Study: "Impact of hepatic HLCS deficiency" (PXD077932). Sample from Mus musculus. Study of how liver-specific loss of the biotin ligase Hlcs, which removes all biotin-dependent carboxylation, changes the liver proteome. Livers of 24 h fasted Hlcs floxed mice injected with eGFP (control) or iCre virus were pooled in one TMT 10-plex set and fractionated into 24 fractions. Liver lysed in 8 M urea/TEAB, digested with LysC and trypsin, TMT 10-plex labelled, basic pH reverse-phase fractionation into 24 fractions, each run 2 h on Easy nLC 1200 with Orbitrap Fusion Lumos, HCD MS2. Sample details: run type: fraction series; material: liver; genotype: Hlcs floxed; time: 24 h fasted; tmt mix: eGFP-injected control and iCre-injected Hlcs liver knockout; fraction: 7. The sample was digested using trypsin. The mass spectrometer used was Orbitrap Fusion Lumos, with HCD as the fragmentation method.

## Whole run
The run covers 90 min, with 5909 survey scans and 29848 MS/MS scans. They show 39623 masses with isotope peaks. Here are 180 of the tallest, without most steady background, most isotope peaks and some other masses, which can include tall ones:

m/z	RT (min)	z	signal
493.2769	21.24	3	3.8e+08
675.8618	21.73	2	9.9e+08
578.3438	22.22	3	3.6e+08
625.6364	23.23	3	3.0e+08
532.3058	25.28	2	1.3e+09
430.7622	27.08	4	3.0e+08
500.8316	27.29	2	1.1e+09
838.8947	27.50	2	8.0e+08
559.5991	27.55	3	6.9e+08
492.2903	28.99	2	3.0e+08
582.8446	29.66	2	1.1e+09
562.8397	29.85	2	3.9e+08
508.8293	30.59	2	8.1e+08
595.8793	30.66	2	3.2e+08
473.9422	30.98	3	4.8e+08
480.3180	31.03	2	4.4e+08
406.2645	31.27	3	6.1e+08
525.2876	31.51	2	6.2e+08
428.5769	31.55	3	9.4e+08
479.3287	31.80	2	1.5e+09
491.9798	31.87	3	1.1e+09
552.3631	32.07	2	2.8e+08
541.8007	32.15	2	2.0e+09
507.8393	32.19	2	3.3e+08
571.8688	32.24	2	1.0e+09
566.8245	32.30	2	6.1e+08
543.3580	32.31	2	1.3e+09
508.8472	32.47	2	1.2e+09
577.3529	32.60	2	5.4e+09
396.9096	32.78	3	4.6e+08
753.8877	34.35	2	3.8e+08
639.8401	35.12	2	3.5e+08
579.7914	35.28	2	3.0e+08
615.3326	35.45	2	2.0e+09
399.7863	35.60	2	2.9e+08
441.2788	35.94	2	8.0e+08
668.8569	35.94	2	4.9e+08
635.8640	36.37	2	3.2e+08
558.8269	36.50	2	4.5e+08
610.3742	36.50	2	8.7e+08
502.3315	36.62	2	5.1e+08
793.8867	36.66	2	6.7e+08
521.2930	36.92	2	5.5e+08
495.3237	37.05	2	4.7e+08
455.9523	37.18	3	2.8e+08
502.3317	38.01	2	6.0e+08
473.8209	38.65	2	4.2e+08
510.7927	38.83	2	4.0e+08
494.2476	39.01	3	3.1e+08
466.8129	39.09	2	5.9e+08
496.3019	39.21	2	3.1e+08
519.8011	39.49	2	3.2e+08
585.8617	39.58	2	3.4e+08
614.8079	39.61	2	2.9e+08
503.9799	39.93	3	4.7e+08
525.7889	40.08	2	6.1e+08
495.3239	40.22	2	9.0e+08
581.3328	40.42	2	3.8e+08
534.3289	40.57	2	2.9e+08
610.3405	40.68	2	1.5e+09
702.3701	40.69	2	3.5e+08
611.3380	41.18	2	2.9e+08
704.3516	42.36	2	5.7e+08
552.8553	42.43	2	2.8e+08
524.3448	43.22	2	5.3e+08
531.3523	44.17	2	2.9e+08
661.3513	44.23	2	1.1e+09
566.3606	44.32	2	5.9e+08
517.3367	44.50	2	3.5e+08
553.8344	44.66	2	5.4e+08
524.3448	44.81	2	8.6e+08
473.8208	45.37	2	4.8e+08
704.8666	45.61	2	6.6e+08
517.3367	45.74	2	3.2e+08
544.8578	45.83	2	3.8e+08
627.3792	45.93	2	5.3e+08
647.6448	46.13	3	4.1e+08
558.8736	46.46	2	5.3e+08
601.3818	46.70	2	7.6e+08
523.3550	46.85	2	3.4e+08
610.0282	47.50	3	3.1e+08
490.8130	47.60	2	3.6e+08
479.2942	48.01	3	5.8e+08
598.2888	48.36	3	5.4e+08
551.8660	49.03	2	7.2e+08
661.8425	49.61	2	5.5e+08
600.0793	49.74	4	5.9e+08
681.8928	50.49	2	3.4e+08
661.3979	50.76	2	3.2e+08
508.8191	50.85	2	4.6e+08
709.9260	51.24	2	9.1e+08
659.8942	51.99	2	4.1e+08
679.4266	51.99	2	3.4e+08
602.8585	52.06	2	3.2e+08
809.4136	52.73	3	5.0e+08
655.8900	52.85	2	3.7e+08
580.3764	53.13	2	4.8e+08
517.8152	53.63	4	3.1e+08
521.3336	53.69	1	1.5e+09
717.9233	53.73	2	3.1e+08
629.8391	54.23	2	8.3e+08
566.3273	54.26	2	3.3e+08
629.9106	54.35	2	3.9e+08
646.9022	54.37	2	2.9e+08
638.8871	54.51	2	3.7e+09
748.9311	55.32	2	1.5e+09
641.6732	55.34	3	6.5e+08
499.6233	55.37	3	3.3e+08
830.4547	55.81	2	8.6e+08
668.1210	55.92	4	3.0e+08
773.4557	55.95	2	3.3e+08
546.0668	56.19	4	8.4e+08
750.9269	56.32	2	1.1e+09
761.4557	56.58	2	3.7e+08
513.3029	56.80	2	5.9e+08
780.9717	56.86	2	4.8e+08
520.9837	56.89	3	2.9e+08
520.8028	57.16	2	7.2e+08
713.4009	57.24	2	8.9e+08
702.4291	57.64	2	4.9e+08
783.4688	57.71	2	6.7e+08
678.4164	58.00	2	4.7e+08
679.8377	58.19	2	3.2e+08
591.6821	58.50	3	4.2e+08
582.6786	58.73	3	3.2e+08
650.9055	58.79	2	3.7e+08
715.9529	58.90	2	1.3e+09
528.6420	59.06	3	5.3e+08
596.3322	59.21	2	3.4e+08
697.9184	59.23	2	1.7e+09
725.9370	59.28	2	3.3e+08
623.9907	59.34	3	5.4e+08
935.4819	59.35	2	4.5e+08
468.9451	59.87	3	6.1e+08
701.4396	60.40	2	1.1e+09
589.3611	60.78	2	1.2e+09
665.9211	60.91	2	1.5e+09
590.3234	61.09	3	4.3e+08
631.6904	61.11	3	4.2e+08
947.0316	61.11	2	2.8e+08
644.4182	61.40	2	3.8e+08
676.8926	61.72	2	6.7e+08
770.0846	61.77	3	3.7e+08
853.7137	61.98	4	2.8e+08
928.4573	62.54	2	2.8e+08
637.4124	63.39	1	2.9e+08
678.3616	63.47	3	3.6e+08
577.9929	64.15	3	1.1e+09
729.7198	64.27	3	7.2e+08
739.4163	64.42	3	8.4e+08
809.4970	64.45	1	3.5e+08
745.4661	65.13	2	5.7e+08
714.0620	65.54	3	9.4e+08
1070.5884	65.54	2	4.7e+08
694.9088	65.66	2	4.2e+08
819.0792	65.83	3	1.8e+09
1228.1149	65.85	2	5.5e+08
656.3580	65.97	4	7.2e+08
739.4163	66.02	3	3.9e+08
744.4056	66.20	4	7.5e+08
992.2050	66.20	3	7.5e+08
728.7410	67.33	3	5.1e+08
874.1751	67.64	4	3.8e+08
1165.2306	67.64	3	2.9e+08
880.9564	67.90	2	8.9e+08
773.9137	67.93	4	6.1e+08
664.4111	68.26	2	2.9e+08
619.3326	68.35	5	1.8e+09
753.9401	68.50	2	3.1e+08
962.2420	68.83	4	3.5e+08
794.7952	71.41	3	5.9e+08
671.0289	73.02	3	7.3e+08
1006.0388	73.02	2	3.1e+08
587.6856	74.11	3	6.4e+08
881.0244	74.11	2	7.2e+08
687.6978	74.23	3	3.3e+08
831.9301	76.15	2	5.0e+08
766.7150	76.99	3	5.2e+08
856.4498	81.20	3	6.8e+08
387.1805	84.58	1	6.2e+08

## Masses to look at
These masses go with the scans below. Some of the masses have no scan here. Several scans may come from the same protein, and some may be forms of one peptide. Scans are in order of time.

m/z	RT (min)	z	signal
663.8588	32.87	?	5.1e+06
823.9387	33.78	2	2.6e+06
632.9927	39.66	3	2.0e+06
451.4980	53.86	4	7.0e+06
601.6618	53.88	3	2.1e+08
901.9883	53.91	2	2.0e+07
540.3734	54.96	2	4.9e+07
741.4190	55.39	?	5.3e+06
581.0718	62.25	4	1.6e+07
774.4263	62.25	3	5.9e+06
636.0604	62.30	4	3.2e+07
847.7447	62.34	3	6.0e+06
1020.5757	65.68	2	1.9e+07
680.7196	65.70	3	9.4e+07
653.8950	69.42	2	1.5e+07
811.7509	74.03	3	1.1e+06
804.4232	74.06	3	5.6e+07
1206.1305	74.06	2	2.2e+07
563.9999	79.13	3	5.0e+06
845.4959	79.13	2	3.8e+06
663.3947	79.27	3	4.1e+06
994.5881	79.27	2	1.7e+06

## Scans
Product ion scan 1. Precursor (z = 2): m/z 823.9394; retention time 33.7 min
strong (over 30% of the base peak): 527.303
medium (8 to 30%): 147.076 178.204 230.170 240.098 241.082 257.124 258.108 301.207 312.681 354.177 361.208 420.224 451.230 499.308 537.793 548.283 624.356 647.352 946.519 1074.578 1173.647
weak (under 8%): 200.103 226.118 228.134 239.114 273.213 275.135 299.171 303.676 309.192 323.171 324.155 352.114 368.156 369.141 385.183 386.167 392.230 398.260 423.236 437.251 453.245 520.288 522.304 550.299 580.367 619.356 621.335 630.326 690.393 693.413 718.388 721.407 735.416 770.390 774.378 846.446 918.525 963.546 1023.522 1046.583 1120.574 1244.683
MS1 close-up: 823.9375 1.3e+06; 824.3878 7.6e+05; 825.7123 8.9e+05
Ranking:
1. [TMT6plex]-APEPPPQQVAQQQ - 99%
Peak assignments:
147.08  y1
200.10  int(AQ)
226.12  int(PQ)
228.13  int(QV)
230.17  whole tag
257.12  y2-H2O
258.11  y2-NH3
273.21  a1
275.14  y2
299.17  int(QVA)
301.21  b1
323.17  int(PPQ)
324.16  int(PEP)
354.18  int(PQQ)
385.18  y3-H2O
386.17  y3-NH3
398.26  b2
420.22  int(PPPQ)
451.23  int(PPQQ)
453.25  int(PQQV)
499.31  a3
527.30  b3
548.28  int(PPPQQ)
550.30  int(PPQQV)
621.34  int(PPQQVA)
624.36  b4
647.35  int(PPPQQV)
693.41  a5
721.41  b5
918.53  a7
946.52  b7
1023.52  y9
1046.58  a8
1074.58  b8
1120.57  y10
1173.65  b9
1244.68  b10

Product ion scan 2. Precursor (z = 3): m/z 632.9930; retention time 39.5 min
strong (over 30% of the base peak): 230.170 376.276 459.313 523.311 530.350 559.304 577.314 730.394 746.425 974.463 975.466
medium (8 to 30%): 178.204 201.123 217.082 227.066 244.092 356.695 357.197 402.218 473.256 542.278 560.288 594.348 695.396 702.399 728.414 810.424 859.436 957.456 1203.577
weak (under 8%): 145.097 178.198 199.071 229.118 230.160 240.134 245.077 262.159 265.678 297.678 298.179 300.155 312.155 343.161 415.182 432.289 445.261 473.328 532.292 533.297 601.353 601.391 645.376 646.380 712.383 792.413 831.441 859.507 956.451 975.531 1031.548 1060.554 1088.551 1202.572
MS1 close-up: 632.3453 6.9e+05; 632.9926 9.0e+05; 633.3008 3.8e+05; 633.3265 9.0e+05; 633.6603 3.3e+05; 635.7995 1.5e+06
Ranking:
1. [TMT6plex]-GDASK[Acetyl]EDIDTAM[Oxidation]K[TMT6plex] - 90%
Peak assignments:
199.07  int(DT-H2O)
201.12  int(DI-CO)
217.08  int(DT)
227.07  int(ED-H2O)
229.12  int(DI)
230.16  y2-CH4SO 2+
230.17  whole tag
245.08  int(ED)
262.16  y2 2+
265.68  y3-CH4SO 2+
297.68  y3 2+
300.16  int(K[Acetyl]E)
356.70  b5-H2O 2+
376.28  y1
402.22  b2
415.18  int(K[Acetyl]ED)
445.26  a3
459.31  y2-CH4SO
473.26  b3
523.31  y2
530.35  y3-CH4SO
532.29  a4
542.28  b4-H2O
560.29  b4
594.35  y3
695.40  y4
702.40  a5
712.38  b5-H2O
730.39  b5
746.43  y5-CH4SO
792.41  y5-H2O
810.42  y5
831.44  a6
859.44  b6
859.51  y6-CH4SO
956.45  b7-H2O
974.46  b7
975.47  b7 13C
1202.57  b9
1203.58  b9 13C

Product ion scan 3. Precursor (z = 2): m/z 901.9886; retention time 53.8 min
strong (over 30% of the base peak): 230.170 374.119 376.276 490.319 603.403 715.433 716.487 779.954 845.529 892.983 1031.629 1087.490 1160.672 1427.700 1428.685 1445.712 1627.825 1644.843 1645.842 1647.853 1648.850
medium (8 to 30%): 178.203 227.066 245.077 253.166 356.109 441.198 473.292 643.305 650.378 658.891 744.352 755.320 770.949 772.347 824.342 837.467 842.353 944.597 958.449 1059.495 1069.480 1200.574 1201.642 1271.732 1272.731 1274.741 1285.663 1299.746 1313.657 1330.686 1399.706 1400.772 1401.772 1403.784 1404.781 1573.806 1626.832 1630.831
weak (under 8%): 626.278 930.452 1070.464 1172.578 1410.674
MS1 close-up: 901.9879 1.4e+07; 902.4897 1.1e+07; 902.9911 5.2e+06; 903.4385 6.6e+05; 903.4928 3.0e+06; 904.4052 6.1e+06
Ranking:
1. EDEIRESVEIINK[TMT6plex] - 99%
Peak assignments:
227.07  b2-H2O
230.17  whole tag
245.08  b2
356.11  b3-H2O
374.12  b3
376.28  y1
473.29  y2-NH3
490.32  y2
603.40  y3
626.28  b5-NH3
643.31  b5
650.38  y9-NH3 2+
658.89  y9 2+
715.43  y10 2+
716.49  y4
744.35  a6
755.32  b6-NH3
770.95  y11-H2O 2+
772.35  b6
779.95  y11 2+
837.47  y12 2+
842.35  b7-NH3
845.53  y5
892.98  precursor-H2O 2+
930.45  a8
944.60  y6
958.45  b8
1031.63  y7
1059.50  a9
1069.48  b9-H2O
1070.46  b9-NH3
1087.49  b9
1160.67  y8
1172.58  a10
1200.57  b10
1285.66  a11
1299.75  y9-NH3
1313.66  b11
1399.71  a12
1410.67  b12-NH3
1427.70  b12

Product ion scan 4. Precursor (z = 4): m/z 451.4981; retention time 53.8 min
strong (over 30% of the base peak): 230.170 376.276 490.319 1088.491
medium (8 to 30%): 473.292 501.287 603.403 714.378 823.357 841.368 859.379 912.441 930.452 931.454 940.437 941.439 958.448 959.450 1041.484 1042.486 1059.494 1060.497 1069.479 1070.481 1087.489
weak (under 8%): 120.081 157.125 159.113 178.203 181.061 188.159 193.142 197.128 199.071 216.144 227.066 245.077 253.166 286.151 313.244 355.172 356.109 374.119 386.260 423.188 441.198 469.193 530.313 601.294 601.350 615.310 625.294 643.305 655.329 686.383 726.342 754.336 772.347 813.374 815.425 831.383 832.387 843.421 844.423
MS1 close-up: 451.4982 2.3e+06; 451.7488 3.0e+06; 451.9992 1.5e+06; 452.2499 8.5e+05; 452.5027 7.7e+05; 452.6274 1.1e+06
Same neutral mass as scan 3, in a different charge state and at about the same time. Recurring here: scan 3's b3, b5, b6, b8, b9, y1, y2 and y3.
Ranking:
1. EDEIRESVEIINK[TMT6plex] - 99%
Peak assignments:
227.07  b2-H2O
230.17  whole tag
245.08  b2
286.15  int(RE)
356.11  b3-H2O
374.12  b3
376.28  y1
469.19  b4-H2O
473.29  y2-NH3
490.32  y2
603.40  y3
615.31  a5
625.29  b5-H2O
643.31  b5
754.34  b6-H2O
772.35  b6
831.38  a7
832.39  a7 13C
841.37  b7-H2O
859.38  b7
930.45  a8
931.45  a8 13C
940.44  b8-H2O
941.44  b8-H2O 13C
958.45  b8
959.45  b8 13C
1059.49  a9
1060.50  a9 13C
1069.48  b9-H2O
1087.49  b9

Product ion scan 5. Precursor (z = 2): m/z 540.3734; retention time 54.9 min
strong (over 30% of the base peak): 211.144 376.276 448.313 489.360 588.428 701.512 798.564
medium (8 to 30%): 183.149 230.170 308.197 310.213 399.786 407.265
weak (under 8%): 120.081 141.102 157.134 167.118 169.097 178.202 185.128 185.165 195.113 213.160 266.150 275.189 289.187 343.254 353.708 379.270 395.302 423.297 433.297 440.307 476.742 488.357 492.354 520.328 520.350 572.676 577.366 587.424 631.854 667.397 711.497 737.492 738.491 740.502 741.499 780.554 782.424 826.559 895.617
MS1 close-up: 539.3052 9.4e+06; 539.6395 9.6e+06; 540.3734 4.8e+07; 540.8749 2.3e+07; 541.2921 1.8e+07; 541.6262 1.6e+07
Ranking:
1. LAPPLVIK[TMT6plex] - 99%
Peak assignments:
141.10  int(AP-CO)
157.13  a2
167.12  b2-H2O
169.10  int(AP)
183.15  int(PL-CO)
185.13  b2
185.17  int(LV-CO)
195.11  int(PP)
211.14  int(PL)
213.16  int(LV)
230.17  whole tag
266.15  int(APP)
308.20  int(PPL)
310.21  int(PLV)
376.28  y1
399.79  y5 2+
407.27  int(PPLV)
423.30  int(PLVI)
448.31  y6 2+
489.36  y2
520.35  int(PPLVI)
588.43  y3
701.51  y4
798.56  y5
895.62  y6

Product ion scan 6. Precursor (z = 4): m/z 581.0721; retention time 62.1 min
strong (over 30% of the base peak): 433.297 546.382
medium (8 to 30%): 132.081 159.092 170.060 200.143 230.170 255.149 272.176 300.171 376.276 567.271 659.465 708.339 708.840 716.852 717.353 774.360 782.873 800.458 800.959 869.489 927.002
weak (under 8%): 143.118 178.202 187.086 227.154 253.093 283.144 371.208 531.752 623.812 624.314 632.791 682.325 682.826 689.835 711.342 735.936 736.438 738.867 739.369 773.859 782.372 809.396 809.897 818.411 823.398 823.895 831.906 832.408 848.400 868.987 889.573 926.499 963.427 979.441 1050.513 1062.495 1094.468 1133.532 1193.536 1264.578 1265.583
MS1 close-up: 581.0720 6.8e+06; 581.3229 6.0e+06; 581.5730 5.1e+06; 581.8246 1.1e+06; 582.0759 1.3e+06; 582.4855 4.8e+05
Ranking:
1. WLAVDHENVRPDMVLLGK[TMT6plex] - 99%
Peak assignments:
159.09  imm(W)
230.17  whole tag
253.09  int(DH)
272.18  a2
300.17  b2
371.21  b3
376.28  y1
433.30  y2
546.38  y3
659.47  y4
708.34  b12-NH3 2+
708.84  b12-NH3 2+ 13C
716.85  b12 2+
717.35  b12 2+ 13C
735.94  y11 2+
736.44  y11 2+ 13C
773.86  b13-NH3 2+
774.36  b13-NH3 2+ 13C
782.37  b13 2+
782.87  b13 2+ 13C
800.46  y12 2+
800.96  y12 2+ 13C
823.40  b14-NH3 2+
823.90  b14-NH3 2+ 13C
831.91  b14 2+
868.99  y13 2+
889.57  y6
926.50  y14 2+
927.00  y14 2+ 13C

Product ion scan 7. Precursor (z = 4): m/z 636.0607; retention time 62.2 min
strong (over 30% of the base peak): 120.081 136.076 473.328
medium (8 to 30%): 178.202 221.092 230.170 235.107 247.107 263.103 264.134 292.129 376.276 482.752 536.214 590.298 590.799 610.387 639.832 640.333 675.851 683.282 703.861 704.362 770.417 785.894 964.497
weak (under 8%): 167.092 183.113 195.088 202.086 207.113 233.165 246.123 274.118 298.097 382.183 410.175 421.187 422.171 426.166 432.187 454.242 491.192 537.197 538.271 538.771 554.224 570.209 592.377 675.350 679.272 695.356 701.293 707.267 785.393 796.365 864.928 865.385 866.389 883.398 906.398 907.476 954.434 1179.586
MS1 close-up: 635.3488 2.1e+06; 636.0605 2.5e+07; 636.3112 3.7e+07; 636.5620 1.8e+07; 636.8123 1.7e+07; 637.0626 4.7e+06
Ranking:
1. QYFDFLSAYGAVSQGHC[Carbamidomethyl]HPK[TMT6plex] - 99%
Peak assignments:
120.08  imm(F)
136.08  imm(Y)
167.09  int(GH-CO)
195.09  int(GH)
207.11  int(AY-CO)
221.09  int(YG)
230.17  whole tag
235.11  int(AY)
263.10  int(FD)
264.13  a2
274.12  b2-H2O
292.13  b2
298.10  int(HC[Carbamidomethyl])
376.28  y1
410.18  int(SQGH)
421.19  b3-H2O
422.17  b3-NH3
426.17  int(YFD)
454.24  y5 2+
473.33  y2
482.75  y6 2+
536.21  b4-H2O
537.20  b4-NH3
538.27  y7-NH3 2+
538.77  y7-NH3 2+ 13C
554.22  b4
590.30  y8 2+
590.80  y8 2+ 13C
592.38  y3-H2O
610.39  y3
639.83  y9 2+
640.33  y9 2+ 13C
675.35  y10 2+
683.28  b5-H2O
701.29  b5
703.86  y11 2+
770.42  y4
785.39  y12 2+
785.89  y12 2+ 13C
796.37  b6-H2O
883.40  b7-H2O
907.48  y5
954.43  b8-H2O
964.50  y6
1179.59  y8

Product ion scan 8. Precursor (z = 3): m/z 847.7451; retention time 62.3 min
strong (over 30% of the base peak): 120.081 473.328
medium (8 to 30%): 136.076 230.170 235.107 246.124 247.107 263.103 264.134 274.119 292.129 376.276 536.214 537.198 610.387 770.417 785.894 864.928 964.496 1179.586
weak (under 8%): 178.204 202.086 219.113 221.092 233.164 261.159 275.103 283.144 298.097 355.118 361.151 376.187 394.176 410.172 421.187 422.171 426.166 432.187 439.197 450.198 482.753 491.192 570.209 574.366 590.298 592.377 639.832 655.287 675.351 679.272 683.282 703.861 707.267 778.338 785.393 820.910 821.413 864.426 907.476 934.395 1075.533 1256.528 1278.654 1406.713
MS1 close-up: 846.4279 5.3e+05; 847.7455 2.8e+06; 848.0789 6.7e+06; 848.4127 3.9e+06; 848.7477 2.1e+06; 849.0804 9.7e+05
Same neutral mass as scan 7, at another charge and at about the same time. The peaks in common include scan 7's y6, y6 2+, y8, y8 2+, y9 2+, y10 2+, y11 2+ and y12 2+.
Ranking:
1. QYFDFLSAYGAVSQGHC[Carbamidomethyl]HPK[TMT6plex] - 99%
Peak assignments:
120.08  imm(F)
136.08  imm(Y)
221.09  int(YG)
230.17  whole tag
233.16  int(FL-CO)
235.11  int(AY)
261.16  int(FL)
263.10  int(FD)
264.13  a2
274.12  b2-H2O
275.10  b2-NH3
292.13  b2
298.10  int(HC[Carbamidomethyl])
355.12  int(GHC[Carbamidomethyl])
376.19  int(DFL)
376.28  y1
410.17  int(FDF)
421.19  b3-H2O
422.17  b3-NH3
426.17  int(YFD)
439.20  b3
473.33  y2
482.75  y6 2+
536.21  b4-H2O
537.20  b4-NH3
590.30  y8 2+
592.38  y3-H2O
610.39  y3
639.83  y9 2+
675.35  y10 2+
683.28  b5-H2O
703.86  y11 2+
770.42  y4
785.39  y12 2+
785.89  y12 2+ 13C
820.91  y13 2+
821.41  y13 2+ 13C
864.43  y14 2+
907.48  y5
964.50  y6
1075.53  y7-NH3
1179.59  y8
1278.65  y9
1406.71  y11

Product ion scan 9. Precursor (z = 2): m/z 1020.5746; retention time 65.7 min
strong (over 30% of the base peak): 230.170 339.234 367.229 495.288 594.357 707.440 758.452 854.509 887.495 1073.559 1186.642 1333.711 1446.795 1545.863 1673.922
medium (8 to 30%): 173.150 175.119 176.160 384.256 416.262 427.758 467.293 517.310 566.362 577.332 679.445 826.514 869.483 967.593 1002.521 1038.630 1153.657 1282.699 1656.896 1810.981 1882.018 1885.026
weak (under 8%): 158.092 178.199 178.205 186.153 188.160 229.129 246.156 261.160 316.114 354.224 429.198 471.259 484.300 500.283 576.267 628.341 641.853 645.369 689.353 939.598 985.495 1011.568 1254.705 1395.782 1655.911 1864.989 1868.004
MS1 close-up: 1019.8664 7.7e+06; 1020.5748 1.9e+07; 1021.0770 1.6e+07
Ranking:
1. [TMT6plex]-HQVLFIADEIQTGLAR - 99%
Peak assignments:
158.09  y1-NH3
175.12  y1
229.13  y2-NH3
230.17  whole tag
246.16  y2
261.16  int(LF)
316.11  int(ADE)
339.23  a1
367.23  b1
416.26  y4
429.20  int(IADE)
467.29  a2
495.29  b2
500.28  y5-NH3
517.31  y5
566.36  a3
577.33  b8 2+
594.36  b3
628.34  y6-NH3
641.85  b9 2+
645.37  y6
679.45  a4
707.44  b4
758.45  y7
826.51  a5
854.51  b5
869.48  y8-H2O
887.50  y8
939.60  a6
967.59  b6
985.50  y9-NH3
1002.52  y9
1011.57  precursor-H2O 2+
1038.63  b7
1073.56  y10
1153.66  b8
1186.64  y11
1254.71  a9
1282.70  b9
1333.71  y12
1395.78  b10
1446.80  y13
1545.86  y14
1655.91  y15-H2O
1656.90  y15-NH3
1673.92  y15

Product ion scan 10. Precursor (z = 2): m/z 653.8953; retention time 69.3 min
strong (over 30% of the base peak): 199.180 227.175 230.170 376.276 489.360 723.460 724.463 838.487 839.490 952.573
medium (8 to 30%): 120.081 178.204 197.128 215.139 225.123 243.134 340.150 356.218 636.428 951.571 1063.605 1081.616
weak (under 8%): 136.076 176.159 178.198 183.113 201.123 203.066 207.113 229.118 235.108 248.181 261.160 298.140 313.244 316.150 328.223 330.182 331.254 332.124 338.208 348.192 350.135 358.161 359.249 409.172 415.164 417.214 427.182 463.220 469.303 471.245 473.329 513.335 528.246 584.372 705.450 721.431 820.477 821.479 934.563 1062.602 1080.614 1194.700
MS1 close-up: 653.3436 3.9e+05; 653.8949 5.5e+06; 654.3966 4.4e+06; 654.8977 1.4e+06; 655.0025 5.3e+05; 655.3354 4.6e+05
Ranking:
1. LLELDSFLK[TMT6plex] - 99%
Peak assignments:
120.08  imm(F)
199.18  a2
201.12  int(LD-CO)
203.07  int(DS)
207.11  int(SF-CO)
215.14  int(LE-CO)
225.12  int(LE-H2O)
227.18  b2
229.12  int(LD)
230.17  whole tag
235.11  int(SF)
243.13  int(LE)
261.16  int(FL)
298.14  int(LDS-H2O)
316.15  int(LDS)
328.22  a3
330.18  int(SFL-H2O)
332.12  int(DSF-H2O)
338.21  b3-H2O
340.15  int(ELD-H2O)
348.19  int(SFL)
350.14  int(DSF)
356.22  b3
358.16  int(ELD)
359.25  y1-NH3
376.28  y1
463.22  int(LDSF)
469.30  b4
471.25  int(LELD)
489.36  y2
636.43  y3
705.45  y4-H2O
723.46  y4
820.48  y5-H2O
838.49  y5
951.57  y6
1062.60  y7-H2O
1080.61  y7

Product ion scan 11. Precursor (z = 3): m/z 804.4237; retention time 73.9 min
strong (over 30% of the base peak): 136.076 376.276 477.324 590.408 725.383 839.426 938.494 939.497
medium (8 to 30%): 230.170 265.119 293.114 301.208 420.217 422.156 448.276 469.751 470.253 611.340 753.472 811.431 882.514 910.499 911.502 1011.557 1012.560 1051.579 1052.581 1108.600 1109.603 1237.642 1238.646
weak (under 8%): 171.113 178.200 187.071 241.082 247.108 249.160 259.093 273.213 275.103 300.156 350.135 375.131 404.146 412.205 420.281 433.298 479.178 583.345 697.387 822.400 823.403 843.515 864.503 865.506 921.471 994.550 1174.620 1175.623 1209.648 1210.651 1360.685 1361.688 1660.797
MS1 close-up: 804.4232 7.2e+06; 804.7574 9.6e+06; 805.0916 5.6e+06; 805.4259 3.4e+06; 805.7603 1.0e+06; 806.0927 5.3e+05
Ranking:
1. [TMT6plex]-AFYNNVLGEYEEYITK[TMT6plex] - 99%
Peak assignments:
136.08  imm(Y)
171.11  int(LG)
187.07  int(GE)
230.17  whole tag
241.08  int(EE-H2O)
259.09  int(EE)
265.12  int(EY-CO)
273.21  a1
275.10  int(EY-H2O)
293.11  int(EY)
300.16  int(LGE)
301.21  b1
350.14  int(GEY)
376.28  y1
404.15  int(EYE-H2O)
420.28  a2
422.16  int(EYE)
448.28  b2
477.32  y2
479.18  int(GEYE)
583.35  a3
590.41  y3
611.34  b3
697.39  a4
725.38  b4
753.47  y4
811.43  a5
822.40  b5-NH3
823.40  b5-NH3 13C
839.43  b5
864.50  y5-H2O
882.51  y5
910.50  a6
911.50  a6 13C
921.47  b6-NH3
938.49  b6
939.50  b6 13C
1011.56  y6
1012.56  y6 13C
1051.58  b7
1108.60  b8
1174.62  y7
1209.65  a9
1237.64  b9
1360.69  y9

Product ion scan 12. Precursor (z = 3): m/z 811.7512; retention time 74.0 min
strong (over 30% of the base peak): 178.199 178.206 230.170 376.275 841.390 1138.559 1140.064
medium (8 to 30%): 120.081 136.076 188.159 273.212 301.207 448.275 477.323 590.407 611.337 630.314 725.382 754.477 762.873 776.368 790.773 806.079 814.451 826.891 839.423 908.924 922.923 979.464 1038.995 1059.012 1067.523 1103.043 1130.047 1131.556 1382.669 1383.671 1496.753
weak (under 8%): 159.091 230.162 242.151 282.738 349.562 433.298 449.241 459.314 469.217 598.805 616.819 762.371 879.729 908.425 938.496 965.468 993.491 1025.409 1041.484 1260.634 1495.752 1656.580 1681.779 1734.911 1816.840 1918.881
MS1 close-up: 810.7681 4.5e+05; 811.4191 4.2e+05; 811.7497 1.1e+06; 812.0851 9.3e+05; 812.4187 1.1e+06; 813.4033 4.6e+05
Against scan 11, the neutral mass is about 21.98 Da heavier. The peaks in common include scan 11's b2, b3, b4, b5, b6, y1, y2 and y3. Shifted by that mass: that scan's y9 to 1382.67.
Ranking:
1. [TMT6plex]-AFYNNVLGEYEEYITK[TMT6plex] with a sodium ion in place of a proton (+21.982 Da) (unlocalised) - 90%
Peak assignments:
120.08  imm(F)
136.08  imm(Y)
230.16  y2-H2O 2+
230.17  whole tag
273.21  a1
301.21  b1
376.28  y1
448.28  b2
459.31  y2-H2O
477.32  y2
590.41  y3
611.34  b3
725.38  b4
806.08  precursor-NH3 3+
839.42  b5
938.50  b6
993.49  y14 2+
1382.67  y9
1495.75  y10

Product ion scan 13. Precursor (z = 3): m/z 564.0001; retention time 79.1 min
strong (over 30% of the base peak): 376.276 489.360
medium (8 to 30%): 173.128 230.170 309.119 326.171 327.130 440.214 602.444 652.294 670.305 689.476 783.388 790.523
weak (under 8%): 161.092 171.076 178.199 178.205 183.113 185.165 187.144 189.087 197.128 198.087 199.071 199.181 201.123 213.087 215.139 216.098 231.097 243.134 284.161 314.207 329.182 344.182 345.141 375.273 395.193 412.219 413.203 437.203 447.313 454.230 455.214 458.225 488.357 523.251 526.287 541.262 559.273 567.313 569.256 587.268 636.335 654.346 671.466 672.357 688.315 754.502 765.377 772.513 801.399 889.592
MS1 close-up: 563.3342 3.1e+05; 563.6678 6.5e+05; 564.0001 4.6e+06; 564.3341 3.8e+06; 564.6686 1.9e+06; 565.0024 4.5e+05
Ranking:
1. ESQIETLVTSLLK[TMT6plex] - 99%
Peak assignments:
173.13  int(VT-CO)
183.11  int(VT-H2O)
187.14  int(TL-CO)
189.09  a2
197.13  int(TL-H2O)
198.09  int(SQ-H2O)
199.07  b2-H2O
201.12  int(VT)
213.09  int(ET-H2O)
215.14  int(TL)
216.10  int(SQ)
230.17  whole tag
231.10  int(ET)
243.13  int(IE)
314.21  int(TLV)
326.17  int(IET-H2O)
327.13  b3-H2O
329.18  int(SQI)
344.18  int(IET)
345.14  b3
376.28  y1
440.21  b4-H2O
458.23  b4
489.36  y2
559.27  a5
569.26  b5-H2O
587.27  b5
602.44  y3
670.31  b6-H2O
671.47  y4-H2O
688.32  b6
689.48  y4
772.51  y5-H2O
783.39  b7-H2O
790.52  y5
801.40  b7
889.59  y6

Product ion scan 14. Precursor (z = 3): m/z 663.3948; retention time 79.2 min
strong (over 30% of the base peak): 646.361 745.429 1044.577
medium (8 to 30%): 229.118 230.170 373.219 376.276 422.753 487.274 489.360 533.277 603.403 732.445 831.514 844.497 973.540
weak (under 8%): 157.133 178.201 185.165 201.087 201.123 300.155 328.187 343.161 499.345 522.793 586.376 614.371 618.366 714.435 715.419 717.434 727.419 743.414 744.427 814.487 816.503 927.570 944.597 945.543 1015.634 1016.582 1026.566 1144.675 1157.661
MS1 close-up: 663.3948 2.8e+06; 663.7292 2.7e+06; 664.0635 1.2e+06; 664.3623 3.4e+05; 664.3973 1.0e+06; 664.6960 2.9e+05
Ranking:
1. [TMT6plex]-STDLVVEAIVENLK[TMT6plex] - 99%
Peak assignments:
201.09  int(EA)
201.12  int(DL-CO)
229.12  int(DL)
230.17  whole tag
300.16  int(VEA)
328.19  int(DLV)
343.16  int(VEN)
376.28  y1
489.36  y2
533.28  b3
586.38  y3-NH3
603.40  y3
618.37  a4
646.36  b4
714.44  y4-H2O
715.42  y4-NH3
717.43  a5
727.42  b5-H2O
732.45  y4
745.43  b5
814.49  y5-NH3
816.50  a6
831.51  y5
844.50  b6
927.57  y6-NH3
944.60  y6
945.54  a7
973.54  b7
1015.63  y7
1016.58  a8
1026.57  b8-H2O
1044.58  b8
1144.68  y8
1157.66  b9

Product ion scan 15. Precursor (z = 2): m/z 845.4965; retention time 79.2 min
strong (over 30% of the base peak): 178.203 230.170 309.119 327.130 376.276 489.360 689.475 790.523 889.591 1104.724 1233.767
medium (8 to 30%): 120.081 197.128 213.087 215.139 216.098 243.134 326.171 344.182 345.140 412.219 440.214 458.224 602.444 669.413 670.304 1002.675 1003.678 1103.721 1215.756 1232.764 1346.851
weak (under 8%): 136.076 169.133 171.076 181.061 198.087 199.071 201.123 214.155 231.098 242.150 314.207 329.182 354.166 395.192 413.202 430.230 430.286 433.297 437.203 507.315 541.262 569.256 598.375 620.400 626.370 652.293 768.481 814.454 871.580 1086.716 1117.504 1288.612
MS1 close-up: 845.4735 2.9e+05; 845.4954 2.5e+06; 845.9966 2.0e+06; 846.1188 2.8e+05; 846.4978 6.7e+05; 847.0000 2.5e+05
Same neutral mass as scan 13, at another charge and at about the same time. Recurring here: that scan's b3, b4, y1, y2, y3, y4, y5 and y6.
Ranking:
1. ESQIETLVTSLLK[TMT6plex] - 99%
Peak assignments:
197.13  int(TL-H2O)
198.09  int(SQ-H2O)
199.07  b2-H2O
201.12  int(VT)
213.09  int(ET-H2O)
214.16  int(QI-CO)
215.14  int(TL)
216.10  int(SQ)
230.17  whole tag
231.10  int(ET)
242.15  int(QI)
243.13  int(IE)
314.21  int(TLV)
326.17  int(IET-H2O)
327.13  b3-H2O
329.18  int(SQI)
344.18  int(IET)
345.14  b3
376.28  y1
430.23  a4
440.21  b4-H2O
458.22  b4
489.36  y2
569.26  b5-H2O
602.44  y3
670.30  b6-H2O
689.48  y4
790.52  y5
871.58  y6-H2O
889.59  y6
1002.68  y7
1003.68  y7 13C
1103.72  y8
1232.76  y9

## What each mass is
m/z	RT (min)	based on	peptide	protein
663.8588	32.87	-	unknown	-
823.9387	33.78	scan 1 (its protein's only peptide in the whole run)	[TMT6plex]-APEPPPQQVAQQQ	Chd4 (rests on one peptide)
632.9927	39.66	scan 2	[TMT6plex]-GDASK[Acetyl]EDIDTAM[Oxidation]K[TMT6plex]	Hadh
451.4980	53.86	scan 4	EDEIRESVEIINK[TMT6plex]	Oat
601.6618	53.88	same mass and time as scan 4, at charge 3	EDEIRESVEIINK[TMT6plex]	Oat
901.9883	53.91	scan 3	EDEIRESVEIINK[TMT6plex]	Oat
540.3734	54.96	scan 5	LAPPLVIK[TMT6plex]	Oat
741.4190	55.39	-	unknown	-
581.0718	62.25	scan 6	WLAVDHENVRPDMVLLGK[TMT6plex]	Oat
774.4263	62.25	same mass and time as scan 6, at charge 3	WLAVDHENVRPDMVLLGK[TMT6plex]	Oat
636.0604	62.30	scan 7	QYFDFLSAYGAVSQGHC[Carbamidomethyl]HPK[TMT6plex]	Oat
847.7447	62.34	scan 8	QYFDFLSAYGAVSQGHC[Carbamidomethyl]HPK[TMT6plex]	Oat
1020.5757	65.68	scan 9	[TMT6plex]-HQVLFIADEIQTGLAR	Oat
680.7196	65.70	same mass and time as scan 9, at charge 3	[TMT6plex]-HQVLFIADEIQTGLAR	Oat
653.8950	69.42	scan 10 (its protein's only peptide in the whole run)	LLELDSFLK[TMT6plex]	Psme3 (rests on one peptide)
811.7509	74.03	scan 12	[TMT6plex]-AFYNNVLGEYEEYITK[TMT6plex] plus a sodium ion in place of a proton (+21.982 Da), site not determined	Oat
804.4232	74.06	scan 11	[TMT6plex]-AFYNNVLGEYEEYITK[TMT6plex]	Oat
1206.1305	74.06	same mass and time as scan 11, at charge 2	[TMT6plex]-AFYNNVLGEYEEYITK[TMT6plex]	Oat
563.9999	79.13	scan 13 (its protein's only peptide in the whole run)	ESQIETLVTSLLK[TMT6plex]	Mia2 (rests on one peptide)
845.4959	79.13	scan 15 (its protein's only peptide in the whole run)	ESQIETLVTSLLK[TMT6plex]	Mia2 (rests on one peptide)
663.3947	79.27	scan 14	[TMT6plex]-STDLVVEAIVENLK[TMT6plex]	Hadh
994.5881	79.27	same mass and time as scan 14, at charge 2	[TMT6plex]-STDLVVEAIVENLK[TMT6plex]	Hadh

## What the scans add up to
- Scans 2 and 14: 2 peptides of Hydroxyacyl-coenzyme A dehydrogenase, mitochondrial (Hadh, Q61425). These scans cover residues 112-125 and 237-249 of its 314 residues.
- Scans 3, 4, 5, 6, 7, 8, 9, 11 and 12: 6 peptides of Ornithine aminotransferase, mitochondrial (Oat, P29758). These scans cover residues 77-96, 114-129, 256-271, 275-292 and 414-434 of its 439 residues.